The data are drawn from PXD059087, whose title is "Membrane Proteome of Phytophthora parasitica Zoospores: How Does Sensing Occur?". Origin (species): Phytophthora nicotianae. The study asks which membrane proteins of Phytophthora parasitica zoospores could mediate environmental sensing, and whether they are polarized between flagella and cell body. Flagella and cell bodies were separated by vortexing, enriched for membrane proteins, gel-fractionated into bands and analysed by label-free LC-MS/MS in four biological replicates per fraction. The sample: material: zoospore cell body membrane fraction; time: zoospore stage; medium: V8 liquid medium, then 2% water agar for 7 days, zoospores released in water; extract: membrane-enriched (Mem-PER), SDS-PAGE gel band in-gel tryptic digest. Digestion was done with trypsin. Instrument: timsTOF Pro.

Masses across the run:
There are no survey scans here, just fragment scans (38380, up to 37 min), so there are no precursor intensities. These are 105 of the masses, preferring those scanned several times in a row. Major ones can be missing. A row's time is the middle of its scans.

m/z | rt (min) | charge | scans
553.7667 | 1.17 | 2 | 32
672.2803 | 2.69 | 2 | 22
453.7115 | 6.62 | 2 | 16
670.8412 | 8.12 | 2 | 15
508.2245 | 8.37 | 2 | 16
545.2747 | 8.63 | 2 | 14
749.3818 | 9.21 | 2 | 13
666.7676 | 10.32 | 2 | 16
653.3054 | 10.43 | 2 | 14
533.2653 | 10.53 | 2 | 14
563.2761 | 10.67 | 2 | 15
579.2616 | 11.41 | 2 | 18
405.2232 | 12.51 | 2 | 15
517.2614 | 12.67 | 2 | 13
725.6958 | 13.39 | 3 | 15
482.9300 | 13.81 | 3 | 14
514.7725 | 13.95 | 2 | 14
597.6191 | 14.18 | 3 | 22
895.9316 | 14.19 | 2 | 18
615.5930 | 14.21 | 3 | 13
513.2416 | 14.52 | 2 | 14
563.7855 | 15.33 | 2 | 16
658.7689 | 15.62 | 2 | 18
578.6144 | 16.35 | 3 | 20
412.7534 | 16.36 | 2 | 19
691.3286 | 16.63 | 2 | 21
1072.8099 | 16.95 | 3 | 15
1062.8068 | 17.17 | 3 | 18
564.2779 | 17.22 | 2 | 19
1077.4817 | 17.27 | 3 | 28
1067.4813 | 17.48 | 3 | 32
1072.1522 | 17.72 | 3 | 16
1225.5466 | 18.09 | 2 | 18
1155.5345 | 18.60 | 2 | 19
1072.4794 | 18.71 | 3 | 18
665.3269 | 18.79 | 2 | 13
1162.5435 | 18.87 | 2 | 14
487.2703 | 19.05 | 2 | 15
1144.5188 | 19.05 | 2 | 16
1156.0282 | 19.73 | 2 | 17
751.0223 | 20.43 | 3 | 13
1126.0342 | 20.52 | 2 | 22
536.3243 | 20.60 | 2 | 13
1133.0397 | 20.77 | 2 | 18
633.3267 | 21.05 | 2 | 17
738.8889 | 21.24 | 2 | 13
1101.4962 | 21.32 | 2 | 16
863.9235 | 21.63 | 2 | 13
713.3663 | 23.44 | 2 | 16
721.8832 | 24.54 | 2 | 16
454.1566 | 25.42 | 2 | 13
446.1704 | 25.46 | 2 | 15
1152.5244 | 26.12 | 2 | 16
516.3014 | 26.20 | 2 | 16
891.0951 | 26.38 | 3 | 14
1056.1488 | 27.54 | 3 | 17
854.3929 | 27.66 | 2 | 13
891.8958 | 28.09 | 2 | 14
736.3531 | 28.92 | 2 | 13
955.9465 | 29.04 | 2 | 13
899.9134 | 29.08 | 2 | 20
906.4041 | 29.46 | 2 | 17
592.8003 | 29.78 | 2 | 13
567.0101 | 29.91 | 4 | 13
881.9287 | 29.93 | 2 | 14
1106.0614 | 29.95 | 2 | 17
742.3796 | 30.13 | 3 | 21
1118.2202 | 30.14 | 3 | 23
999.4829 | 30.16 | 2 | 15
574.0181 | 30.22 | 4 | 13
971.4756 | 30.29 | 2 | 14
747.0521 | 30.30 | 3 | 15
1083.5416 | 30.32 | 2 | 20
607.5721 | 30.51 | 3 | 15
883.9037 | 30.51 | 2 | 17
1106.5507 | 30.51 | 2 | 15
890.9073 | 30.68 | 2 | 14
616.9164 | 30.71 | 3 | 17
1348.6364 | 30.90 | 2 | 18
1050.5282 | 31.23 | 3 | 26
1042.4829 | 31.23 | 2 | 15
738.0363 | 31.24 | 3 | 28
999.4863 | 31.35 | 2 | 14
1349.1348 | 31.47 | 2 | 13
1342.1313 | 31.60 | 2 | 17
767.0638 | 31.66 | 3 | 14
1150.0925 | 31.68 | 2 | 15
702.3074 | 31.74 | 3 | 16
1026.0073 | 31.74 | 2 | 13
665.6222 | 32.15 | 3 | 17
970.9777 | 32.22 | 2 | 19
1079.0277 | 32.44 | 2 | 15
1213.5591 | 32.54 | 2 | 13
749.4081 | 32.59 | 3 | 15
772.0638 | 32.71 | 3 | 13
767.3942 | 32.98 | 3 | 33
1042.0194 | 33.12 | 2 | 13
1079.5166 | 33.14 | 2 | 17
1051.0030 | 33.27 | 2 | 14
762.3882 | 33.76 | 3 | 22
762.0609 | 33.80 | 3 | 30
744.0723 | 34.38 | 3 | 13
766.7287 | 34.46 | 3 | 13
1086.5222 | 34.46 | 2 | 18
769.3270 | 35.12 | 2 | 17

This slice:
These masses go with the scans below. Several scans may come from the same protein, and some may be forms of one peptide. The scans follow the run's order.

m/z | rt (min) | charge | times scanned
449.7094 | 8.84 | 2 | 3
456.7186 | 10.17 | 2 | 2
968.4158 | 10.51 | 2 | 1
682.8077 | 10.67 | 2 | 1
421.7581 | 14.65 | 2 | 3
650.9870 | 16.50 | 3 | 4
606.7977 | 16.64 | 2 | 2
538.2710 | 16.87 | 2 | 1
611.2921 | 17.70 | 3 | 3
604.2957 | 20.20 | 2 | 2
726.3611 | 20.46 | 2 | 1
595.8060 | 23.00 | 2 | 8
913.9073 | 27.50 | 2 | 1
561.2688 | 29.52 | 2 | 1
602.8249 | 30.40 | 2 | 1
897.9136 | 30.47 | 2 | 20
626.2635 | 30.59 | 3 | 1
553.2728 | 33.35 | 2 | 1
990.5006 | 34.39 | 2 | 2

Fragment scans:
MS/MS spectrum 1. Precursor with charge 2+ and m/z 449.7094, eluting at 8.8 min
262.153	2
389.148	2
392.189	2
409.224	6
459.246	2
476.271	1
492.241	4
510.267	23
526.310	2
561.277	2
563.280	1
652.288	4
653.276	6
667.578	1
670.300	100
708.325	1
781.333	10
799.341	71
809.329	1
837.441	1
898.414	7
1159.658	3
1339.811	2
Suggested sequence: VEC[Carbamidomethyl]TFSR [99%]
Source protein: Chitin-binding type-4 domain-containing protein (L917_20801, W2JZS6)
Assigned peaks: {"262.153": "y2", "389.148": "b3", "392.189": "y3-NH3", "409.224": "y3", "510.267": "y4", "652.288": "y5-H2O", "653.276": "y5-NH3", "670.300": "y5", "781.333": "y6-H2O", "799.341": "y6", "898.414": "precursor"}

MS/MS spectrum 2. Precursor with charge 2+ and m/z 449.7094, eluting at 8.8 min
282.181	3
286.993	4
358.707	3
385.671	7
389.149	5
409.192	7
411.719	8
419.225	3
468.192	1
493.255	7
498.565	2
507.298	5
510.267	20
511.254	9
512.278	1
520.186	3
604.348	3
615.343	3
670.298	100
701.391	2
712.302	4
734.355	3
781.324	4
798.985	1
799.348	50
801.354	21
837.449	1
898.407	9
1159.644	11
Same precursor as scan 1 and at about the same time. The peaks in common include that scan's b3, y4, y5 and y6.
Suggested sequence: VEC[Carbamidomethyl]TFSR [90%]
Source protein: Chitin-binding type-4 domain-containing protein (L917_20801, W2JZS6)
Assigned peaks: {"389.149": "b3", "510.267": "y4", "670.298": "y5", "781.324": "y6-H2O", "799.348": "y6", "898.407": "precursor"}

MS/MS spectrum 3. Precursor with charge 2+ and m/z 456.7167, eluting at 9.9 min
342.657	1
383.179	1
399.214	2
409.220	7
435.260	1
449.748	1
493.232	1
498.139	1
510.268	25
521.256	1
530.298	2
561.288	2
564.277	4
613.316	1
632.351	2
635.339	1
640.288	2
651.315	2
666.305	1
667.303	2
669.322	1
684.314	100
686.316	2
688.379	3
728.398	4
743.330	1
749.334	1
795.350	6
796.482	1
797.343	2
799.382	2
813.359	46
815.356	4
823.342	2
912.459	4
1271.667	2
Relative to scan 1, the neutral mass is about 14.01 Da heavier. The peaks in common include scan 1's y3 and y4. Shifted by that mass: scan 1's y5 to 684.314, y6 to 813.359.
Suggested sequence: VEC[Propionamide]TFSR [90%]
Source protein: Chitin-binding type-4 domain-containing protein (L917_20801, W2JZS6)
Assigned peaks: {"342.657": "y5²⁺", "409.220": "y3", "510.268": "y4", "666.305": "y5-H2O", "684.314": "y5", "795.350": "y6-H2O", "813.359": "y6"}

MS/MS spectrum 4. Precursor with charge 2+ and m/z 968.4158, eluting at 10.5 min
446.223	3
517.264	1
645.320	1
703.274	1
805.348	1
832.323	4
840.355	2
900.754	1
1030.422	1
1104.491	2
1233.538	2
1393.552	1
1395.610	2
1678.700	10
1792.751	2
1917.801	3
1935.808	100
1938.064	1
Suggested sequence: AADPSTC[Carbamidomethyl]EPTTC[Carbamidomethyl]QAPDSK [99%]
Source protein: Tenascin-X (AM587_10013339, W2J8M9)
Assigned peaks: {"446.223": "y4", "517.264": "y5", "645.320": "y6", "703.274": "b7", "805.348": "y7", "832.323": "b8", "1030.422": "b10", "1104.491": "y10", "1233.538": "y11", "1393.552": "y12", "1678.700": "y15", "1935.808": "precursor"}

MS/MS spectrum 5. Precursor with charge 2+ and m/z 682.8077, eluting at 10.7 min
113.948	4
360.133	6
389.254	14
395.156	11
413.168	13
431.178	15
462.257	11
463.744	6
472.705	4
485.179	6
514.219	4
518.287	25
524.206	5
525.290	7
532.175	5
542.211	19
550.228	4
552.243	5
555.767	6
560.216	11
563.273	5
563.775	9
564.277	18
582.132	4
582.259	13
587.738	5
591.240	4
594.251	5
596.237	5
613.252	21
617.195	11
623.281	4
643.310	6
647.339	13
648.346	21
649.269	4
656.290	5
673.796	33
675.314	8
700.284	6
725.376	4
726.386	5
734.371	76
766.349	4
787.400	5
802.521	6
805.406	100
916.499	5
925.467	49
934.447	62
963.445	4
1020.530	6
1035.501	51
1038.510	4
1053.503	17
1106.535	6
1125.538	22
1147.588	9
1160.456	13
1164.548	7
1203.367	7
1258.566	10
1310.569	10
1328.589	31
Suggested sequence: EAETEASEETIR [99%]
Source protein: GRIP domain-containing protein (L914_17503, W2MGZ1)
Assigned peaks: {"389.254": "y3", "413.168": "b4-H2O", "431.178": "b4", "518.287": "y4", "542.211": "b5-H2O", "560.216": "b5", "613.252": "b6-H2O", "647.339": "y5", "673.796": "precursor-H2O²⁺", "700.284": "b7-H2O", "734.371": "y6", "787.400": "y7-H2O", "805.406": "y7", "934.447": "y8", "1035.501": "y9", "1164.548": "y10"}

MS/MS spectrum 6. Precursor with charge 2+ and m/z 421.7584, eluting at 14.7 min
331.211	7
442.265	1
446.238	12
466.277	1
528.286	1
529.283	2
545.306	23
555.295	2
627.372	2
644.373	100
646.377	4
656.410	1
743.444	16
Suggested sequence: VVVVDGVR [99%]
Source protein: acetyl-CoA C-acyltransferase (AM587_10008484, W2L5E2)
Assigned peaks: {"331.211": "y3", "446.238": "y4", "545.306": "y5", "644.373": "y6", "743.444": "y7"}

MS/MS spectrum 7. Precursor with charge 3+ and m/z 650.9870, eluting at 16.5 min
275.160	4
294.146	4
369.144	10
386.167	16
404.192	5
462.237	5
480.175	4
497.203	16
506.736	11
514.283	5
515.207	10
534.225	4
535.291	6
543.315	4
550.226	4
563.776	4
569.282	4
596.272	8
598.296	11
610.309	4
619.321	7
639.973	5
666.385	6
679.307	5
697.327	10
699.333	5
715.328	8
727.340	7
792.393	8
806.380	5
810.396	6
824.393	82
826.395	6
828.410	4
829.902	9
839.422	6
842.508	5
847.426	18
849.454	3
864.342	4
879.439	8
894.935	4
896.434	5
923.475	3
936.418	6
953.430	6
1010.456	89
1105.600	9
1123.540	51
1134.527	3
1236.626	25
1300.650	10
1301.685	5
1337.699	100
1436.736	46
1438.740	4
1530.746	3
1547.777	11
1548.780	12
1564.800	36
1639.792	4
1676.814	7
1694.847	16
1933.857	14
Suggested sequence: no reliable match

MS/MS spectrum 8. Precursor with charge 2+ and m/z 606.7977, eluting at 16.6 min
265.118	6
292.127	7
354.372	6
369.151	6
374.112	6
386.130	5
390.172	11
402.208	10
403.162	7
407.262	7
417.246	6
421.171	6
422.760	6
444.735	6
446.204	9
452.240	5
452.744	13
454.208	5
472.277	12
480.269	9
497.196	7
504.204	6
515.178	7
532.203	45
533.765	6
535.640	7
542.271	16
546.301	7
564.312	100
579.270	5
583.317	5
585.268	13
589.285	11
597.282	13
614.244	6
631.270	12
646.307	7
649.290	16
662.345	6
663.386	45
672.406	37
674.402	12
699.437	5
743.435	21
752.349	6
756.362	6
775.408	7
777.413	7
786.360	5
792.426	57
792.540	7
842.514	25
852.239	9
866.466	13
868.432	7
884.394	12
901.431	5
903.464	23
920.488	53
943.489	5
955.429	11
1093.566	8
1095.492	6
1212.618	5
Suggested sequence: EYQEVFAAQK [99%]
Source protein: Dihydrodipicolinate reductase (L915_12004, W2IR38)
Assigned peaks: {"265.118": "a2", "292.127": "int. YQ", "403.162": "b3-H2O", "417.246": "y4", "421.171": "b3", "452.240": "y8-NH3²⁺", "532.203": "b4-H2O", "533.765": "y9-NH3²⁺", "542.271": "y9²⁺", "564.312": "y5", "631.270": "b5-H2O", "649.290": "b5", "663.386": "y6", "775.408": "y7-NH3", "792.426": "y7", "903.464": "y8-NH3", "920.488": "y8"}

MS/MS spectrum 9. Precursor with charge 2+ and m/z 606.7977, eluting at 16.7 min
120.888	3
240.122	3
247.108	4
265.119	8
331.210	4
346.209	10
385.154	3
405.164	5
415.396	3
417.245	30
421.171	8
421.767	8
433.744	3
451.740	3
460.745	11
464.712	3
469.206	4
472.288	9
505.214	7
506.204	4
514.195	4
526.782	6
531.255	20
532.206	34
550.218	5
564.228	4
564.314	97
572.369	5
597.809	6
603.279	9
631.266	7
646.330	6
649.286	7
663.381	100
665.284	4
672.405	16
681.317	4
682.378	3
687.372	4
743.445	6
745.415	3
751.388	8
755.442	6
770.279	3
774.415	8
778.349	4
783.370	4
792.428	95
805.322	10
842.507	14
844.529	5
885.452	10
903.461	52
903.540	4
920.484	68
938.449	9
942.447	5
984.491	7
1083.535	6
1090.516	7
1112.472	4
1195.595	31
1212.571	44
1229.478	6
The same precursor as scan 8 and at about the same time. Shared peaks include that scan's b3, b5, y4, y5, y6, y7 and y8.
Suggested sequence: EYQEVFAAQK [99%]
Source protein: Dihydrodipicolinate reductase (L915_12004, W2IR38)
Assigned peaks: {"265.119": "a2", "346.209": "y3", "417.245": "y4", "421.171": "b3", "451.740": "y8-H2O²⁺", "460.745": "y8²⁺", "532.206": "b4-H2O", "550.218": "b4", "564.314": "y5", "631.266": "b5-H2O", "649.286": "b5", "663.381": "y6", "774.415": "y7-H2O", "778.349": "b6-H2O", "792.428": "y7", "903.461": "y8-NH3", "920.484": "y8", "1083.535": "y9"}

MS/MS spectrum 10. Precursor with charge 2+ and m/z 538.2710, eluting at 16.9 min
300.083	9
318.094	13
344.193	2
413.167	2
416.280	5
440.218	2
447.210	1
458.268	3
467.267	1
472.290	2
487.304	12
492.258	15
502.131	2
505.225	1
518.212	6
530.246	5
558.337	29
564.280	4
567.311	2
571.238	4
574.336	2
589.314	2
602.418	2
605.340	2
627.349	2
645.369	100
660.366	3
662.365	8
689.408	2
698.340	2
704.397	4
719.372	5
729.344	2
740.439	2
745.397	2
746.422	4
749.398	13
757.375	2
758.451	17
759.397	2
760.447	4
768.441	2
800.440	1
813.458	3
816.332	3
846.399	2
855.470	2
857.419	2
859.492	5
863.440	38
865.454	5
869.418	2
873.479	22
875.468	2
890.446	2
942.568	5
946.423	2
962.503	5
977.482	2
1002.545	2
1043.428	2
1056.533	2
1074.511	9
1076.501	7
Suggested sequence: DSDLSAAQLR [99%]
Source protein: Uncharacterized protein (AM587_10015876, W2LD83)
Assigned peaks: {"300.083": "b3-H2O", "318.094": "b3", "413.167": "b4-H2O", "487.304": "y4", "518.212": "b5", "558.337": "y5", "571.238": "b6-H2O", "645.369": "y6", "740.439": "y7-H2O", "758.451": "y7", "855.470": "y8-H2O", "873.479": "y8"}

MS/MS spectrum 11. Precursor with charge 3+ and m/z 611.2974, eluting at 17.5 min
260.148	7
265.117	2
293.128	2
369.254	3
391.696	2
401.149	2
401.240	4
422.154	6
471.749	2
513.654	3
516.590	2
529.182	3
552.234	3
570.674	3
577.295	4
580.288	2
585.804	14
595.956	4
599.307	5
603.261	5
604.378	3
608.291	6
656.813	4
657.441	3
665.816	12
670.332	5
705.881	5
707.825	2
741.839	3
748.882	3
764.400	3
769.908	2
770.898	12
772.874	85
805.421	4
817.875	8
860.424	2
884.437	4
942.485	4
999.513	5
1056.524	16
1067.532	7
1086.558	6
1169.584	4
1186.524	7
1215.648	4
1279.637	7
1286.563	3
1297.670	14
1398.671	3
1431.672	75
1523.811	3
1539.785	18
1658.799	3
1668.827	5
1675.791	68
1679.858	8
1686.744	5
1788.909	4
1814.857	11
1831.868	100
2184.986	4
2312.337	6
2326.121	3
Suggested sequence: YEELQITAGR[Deamidated]HGDSVR [35%]
Assigned peaks: {"265.117": "a2", "422.154": "b3", "670.332": "y6", "705.881": "y13²⁺", "884.437": "y8", "1056.524": "y10", "1169.584": "y11", "1279.637": "y12-H2O", "1297.670": "y12", "1539.785": "y14", "1668.827": "y15"}

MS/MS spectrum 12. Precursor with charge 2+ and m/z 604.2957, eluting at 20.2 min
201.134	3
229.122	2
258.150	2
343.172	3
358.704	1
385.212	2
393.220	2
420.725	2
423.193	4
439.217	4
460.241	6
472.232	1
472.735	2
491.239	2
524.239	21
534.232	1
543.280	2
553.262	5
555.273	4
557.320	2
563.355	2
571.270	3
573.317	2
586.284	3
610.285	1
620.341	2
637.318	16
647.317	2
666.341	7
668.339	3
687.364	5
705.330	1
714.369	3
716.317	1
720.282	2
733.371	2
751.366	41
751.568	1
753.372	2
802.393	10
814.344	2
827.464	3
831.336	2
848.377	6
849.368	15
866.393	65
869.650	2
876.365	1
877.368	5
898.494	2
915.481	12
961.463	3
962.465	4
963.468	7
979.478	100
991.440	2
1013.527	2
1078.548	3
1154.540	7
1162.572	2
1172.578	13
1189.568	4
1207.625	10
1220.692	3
Suggested sequence: Q[Deamidated]VLDNLTM[Oxidation]EK [99%]
Assigned peaks: {"229.122": "b2", "423.193": "y3", "439.217": "b4-H2O", "460.241": "y4-CH4SO", "524.239": "y4", "543.280": "a5", "553.262": "b5-H2O", "571.270": "b5", "637.318": "y5", "666.341": "b6-H2O", "687.364": "y6-CH4SO", "751.366": "y6", "802.393": "y7-CH4SO", "848.377": "y7-H2O", "849.368": "y7-NH3", "866.393": "y7", "915.481": "y8-CH4SO", "961.463": "y8-H2O", "979.478": "y8", "1078.548": "y9"}

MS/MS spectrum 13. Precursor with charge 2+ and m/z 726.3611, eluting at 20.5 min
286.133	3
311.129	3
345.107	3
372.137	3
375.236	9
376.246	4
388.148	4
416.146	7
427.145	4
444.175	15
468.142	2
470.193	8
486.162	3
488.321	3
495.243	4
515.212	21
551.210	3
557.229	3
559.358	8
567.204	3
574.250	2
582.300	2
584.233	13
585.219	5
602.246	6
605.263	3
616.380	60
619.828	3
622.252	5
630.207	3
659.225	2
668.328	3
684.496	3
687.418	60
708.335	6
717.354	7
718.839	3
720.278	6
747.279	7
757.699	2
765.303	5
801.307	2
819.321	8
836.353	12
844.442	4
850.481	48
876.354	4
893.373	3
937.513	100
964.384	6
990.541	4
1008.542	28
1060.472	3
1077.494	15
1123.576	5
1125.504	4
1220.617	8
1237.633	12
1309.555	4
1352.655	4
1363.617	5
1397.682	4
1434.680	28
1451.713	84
Suggested sequence: VDNDASYAGAIVTR [99%]
Source protein: Dihydrodipicolinate reductase (L915_12004, W2IR38)
Assigned peaks: {"345.107": "int. DND", "375.236": "y3", "388.148": "int. NDAS", "416.146": "int. DNDA", "427.145": "b4-NH3", "444.175": "b4", "488.321": "y4", "515.212": "b5", "559.358": "y5", "574.250": "a6", "584.233": "b6-H2O", "585.219": "b6-NH3", "602.246": "b6", "616.380": "y6", "687.418": "y7", "717.354": "precursor-H2O²⁺", "765.303": "b7", "819.321": "b8-NH3", "836.353": "b8", "850.481": "y8", "893.373": "b9", "937.513": "y9", "990.541": "y10-H2O", "1008.542": "y10", "1060.472": "b11-NH3", "1077.494": "b11", "1123.576": "y11", "1237.633": "y12", "1352.655": "y13", "1451.713": "precursor"}

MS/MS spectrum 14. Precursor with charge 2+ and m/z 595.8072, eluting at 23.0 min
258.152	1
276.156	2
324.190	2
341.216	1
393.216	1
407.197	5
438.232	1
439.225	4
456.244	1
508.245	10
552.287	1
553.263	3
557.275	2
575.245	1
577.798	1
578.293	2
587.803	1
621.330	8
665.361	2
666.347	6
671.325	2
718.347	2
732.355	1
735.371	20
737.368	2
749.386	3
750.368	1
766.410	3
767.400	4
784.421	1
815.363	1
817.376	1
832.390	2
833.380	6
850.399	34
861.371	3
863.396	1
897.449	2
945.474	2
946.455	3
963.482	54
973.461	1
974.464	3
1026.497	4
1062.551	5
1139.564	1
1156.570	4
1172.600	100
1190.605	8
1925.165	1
Suggested sequence: QVLDNLTMEK [99%]
Assigned peaks: {"276.156": "y2", "324.190": "b3-NH3", "341.216": "b3", "407.197": "y3", "438.232": "b4-H2O", "456.244": "b4", "508.245": "y4", "553.263": "b5-NH3", "621.330": "y5", "665.361": "b6-H2O", "666.347": "b6-NH3", "718.347": "y6-NH3", "735.371": "y6", "766.410": "b7-H2O", "767.400": "b7-NH3", "784.421": "b7", "832.390": "y7-H2O", "833.380": "y7-NH3", "850.399": "y7", "897.449": "b8-H2O", "945.474": "y8-H2O", "946.455": "y8-NH3", "963.482": "y8", "1026.497": "b9-H2O", "1062.551": "y9", "1190.605": "precursor"}

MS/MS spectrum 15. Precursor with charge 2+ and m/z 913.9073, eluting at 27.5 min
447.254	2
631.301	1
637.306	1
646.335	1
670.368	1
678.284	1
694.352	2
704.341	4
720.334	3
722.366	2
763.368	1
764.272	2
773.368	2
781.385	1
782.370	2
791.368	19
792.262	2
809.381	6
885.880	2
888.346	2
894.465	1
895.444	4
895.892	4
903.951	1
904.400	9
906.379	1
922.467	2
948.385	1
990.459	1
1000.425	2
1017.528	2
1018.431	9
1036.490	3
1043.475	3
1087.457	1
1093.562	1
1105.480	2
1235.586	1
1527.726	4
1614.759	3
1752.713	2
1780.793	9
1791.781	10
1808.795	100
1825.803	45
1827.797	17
Suggested sequence: none found

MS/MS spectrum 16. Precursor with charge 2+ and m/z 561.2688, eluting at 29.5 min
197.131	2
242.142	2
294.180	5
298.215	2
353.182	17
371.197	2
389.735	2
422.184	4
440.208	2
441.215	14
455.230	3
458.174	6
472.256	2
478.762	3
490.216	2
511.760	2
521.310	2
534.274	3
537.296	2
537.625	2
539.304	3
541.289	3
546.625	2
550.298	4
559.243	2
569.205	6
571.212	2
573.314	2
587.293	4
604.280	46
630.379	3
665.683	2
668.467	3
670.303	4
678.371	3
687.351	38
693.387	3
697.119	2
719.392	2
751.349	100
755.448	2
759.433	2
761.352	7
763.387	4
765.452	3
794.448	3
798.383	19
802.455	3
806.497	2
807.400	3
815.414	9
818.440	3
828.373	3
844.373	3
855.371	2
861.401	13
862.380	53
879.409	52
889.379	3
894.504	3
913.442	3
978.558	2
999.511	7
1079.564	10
Suggested sequence: ELQFYM[Oxidation]FK [99%]
Source protein: D-threonine aldolase (AM587_10010820, W2G5I8)
Assigned peaks: {"294.180": "y2", "353.182": "b3-H2O", "371.197": "b3", "440.208": "y6²⁺", "441.215": "y3", "458.174": "int. FYM[Oxidation]", "604.280": "y4", "687.351": "y5-CH4SO", "751.349": "y5", "815.414": "y6-CH4SO", "828.373": "b6", "862.380": "y6-NH3", "879.409": "y6"}

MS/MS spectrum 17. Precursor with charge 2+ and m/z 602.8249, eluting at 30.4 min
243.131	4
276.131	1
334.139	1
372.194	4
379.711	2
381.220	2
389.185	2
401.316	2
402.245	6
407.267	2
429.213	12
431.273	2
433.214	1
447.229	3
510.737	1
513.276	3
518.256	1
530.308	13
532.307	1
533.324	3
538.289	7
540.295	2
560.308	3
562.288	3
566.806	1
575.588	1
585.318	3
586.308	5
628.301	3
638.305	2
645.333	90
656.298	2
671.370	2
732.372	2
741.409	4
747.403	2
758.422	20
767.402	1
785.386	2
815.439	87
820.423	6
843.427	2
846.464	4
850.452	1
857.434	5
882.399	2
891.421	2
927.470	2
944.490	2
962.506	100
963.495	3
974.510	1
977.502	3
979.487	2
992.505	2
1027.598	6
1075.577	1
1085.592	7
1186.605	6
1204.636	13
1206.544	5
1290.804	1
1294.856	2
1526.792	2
Suggested sequence: ELFGIDQAVGR [99%]
Source protein: acetyl-CoA C-acyltransferase (AM587_10008484, W2L5E2)
Assigned peaks: {"243.131": "b2", "372.194": "b3-H2O", "379.711": "y7²⁺", "402.245": "y4", "429.213": "b4-H2O", "447.229": "b4", "513.276": "y5-NH3", "530.308": "y5", "538.289": "y10²⁺", "560.308": "b5", "628.301": "y6-NH3", "645.333": "y6", "758.422": "y7", "785.386": "b7-H2O", "815.439": "y8", "944.490": "y9-H2O", "962.506": "y9", "1075.577": "y10", "1204.636": "precursor"}

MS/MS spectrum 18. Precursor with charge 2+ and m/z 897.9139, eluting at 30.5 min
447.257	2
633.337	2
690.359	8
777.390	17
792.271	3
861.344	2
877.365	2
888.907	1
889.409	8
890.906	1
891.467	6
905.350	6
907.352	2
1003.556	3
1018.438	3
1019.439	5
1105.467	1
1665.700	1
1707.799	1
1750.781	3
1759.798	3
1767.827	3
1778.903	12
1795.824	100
Suggested sequence: no confident match

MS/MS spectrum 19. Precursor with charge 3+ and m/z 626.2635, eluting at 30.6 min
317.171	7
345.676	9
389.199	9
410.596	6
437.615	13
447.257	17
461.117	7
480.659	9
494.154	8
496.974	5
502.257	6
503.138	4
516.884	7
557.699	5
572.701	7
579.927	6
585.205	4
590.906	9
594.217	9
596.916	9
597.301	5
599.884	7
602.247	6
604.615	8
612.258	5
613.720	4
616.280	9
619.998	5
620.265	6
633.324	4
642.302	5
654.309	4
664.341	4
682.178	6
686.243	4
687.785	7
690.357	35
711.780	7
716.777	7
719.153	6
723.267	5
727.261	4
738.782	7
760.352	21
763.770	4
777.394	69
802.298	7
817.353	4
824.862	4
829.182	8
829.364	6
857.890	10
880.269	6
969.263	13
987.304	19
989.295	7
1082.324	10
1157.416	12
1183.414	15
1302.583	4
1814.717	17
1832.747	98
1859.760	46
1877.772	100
Suggested sequence: unassigned

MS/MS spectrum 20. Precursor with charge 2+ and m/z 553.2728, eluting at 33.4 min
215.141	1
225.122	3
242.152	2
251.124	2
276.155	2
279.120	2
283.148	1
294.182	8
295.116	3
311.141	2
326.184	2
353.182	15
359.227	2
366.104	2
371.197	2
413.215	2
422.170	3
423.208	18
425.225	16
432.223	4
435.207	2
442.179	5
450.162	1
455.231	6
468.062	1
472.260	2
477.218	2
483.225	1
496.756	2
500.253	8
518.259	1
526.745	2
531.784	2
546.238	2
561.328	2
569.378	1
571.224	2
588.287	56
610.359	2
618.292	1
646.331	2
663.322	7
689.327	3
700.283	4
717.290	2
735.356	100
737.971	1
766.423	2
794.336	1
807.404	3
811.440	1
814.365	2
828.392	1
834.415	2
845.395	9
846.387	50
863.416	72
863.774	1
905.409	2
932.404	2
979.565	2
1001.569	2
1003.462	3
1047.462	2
Against scan 16, this peptide measures about 15.99 Da lighter. The peaks in common include that scan's b3 and y2. Moved by the same mass: scan 16's y3 to 425.225, y4 to 588.287, y5 to 735.356, y6 to 863.416.
Suggested sequence: ELQFYMFK [99%]
Source protein: D-threonine aldolase (AM587_10010820, W2G5I8)
Assigned peaks: {"215.141": "a2", "225.122": "b2-H2O", "242.152": "int. LQ", "294.182": "y2", "311.141": "int. FY", "353.182": "b3-H2O", "371.197": "b3", "425.225": "y3", "442.179": "int. FYM", "500.253": "b4-H2O", "518.259": "b4", "588.287": "y4", "663.322": "b5-H2O", "735.356": "y5", "846.387": "y6-NH3", "863.416": "y6"}

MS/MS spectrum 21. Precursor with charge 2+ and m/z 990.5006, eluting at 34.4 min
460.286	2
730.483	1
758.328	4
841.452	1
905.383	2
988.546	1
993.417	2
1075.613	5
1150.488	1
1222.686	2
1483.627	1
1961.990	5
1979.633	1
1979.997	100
Suggested sequence: DPSIDTEFSGTTAVVSVVR [60%]
Source protein: Phosphatase 2C and cyclic nucleotide-binding/kinase domain-containing protein (AM587_10002790, W2JJL2), if the peptide is right
Assigned peaks: {"460.286": "y4", "758.328": "b7", "905.383": "b8", "1075.613": "y11", "1150.488": "b11", "1222.686": "y12", "1979.997": "precursor"}

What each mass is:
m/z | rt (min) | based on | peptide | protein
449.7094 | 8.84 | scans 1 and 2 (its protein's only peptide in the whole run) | VEC[Carbamidomethyl]TFSR | Chitin-binding type-4 domain-containing protein (W2JZS6) (rests on one peptide)
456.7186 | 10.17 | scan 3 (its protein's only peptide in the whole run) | VEC[Propionamide]TFSR | Chitin-binding type-4 domain-containing protein (W2JZS6) (rests on one peptide)
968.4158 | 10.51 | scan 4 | AADPSTC[Carbamidomethyl]EPTTC[Carbamidomethyl]QAPDSK | Tenascin-X (W2J8M9)
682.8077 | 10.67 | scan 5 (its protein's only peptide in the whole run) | EAETEASEETIR | GRIP domain-containing protein (W2MGZ1) (rests on one peptide)
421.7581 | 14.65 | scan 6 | VVVVDGVR | acetyl-CoA C-acyltransferase (W2L5E2)
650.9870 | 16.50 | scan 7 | unknown | -
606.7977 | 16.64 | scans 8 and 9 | EYQEVFAAQK | Dihydrodipicolinate reductase (W2IR38)
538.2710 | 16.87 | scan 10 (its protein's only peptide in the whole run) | DSDLSAAQLR | Uncharacterized protein (W2LD83) (rests on one peptide)
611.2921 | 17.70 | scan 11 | YEELQITAGR[Deamidated]HGDSVR (only a guess) | -
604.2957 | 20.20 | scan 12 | Q[Deamidated]VLDNLTM[Oxidation]EK | -
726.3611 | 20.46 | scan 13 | VDNDASYAGAIVTR | Dihydrodipicolinate reductase (W2IR38)
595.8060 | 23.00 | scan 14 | QVLDNLTMEK | -
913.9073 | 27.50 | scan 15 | unknown | -
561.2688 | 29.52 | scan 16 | ELQFYM[Oxidation]FK | D-threonine aldolase (W2G5I8)
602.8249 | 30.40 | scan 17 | ELFGIDQAVGR | acetyl-CoA C-acyltransferase (W2L5E2)
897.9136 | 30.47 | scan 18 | unknown | -
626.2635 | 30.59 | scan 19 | unknown | -
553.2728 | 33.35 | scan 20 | ELQFYMFK | D-threonine aldolase (W2G5I8)
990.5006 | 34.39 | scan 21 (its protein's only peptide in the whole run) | DPSIDTEFSGTTAVVSVVR (uncertain) | Phosphatase 2C and cyclic nucleotide-binding/kinase domain-containing protein (W2JJL2), if the peptide is right (rests on one peptide)

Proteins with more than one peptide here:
- Scans 6 and 17: 2 peptides of acetyl-CoA C-acyltransferase (AM587_10008484, W2L5E2). These scans cover residues 27-34 and 373-383 of its 446 residues.
- Scans 8, 9 and 13: 2 peptides of Dihydrodipicolinate reductase (L915_12004, W2IR38). These scans cover residues 378-387 and 423-436 of its 633 residues.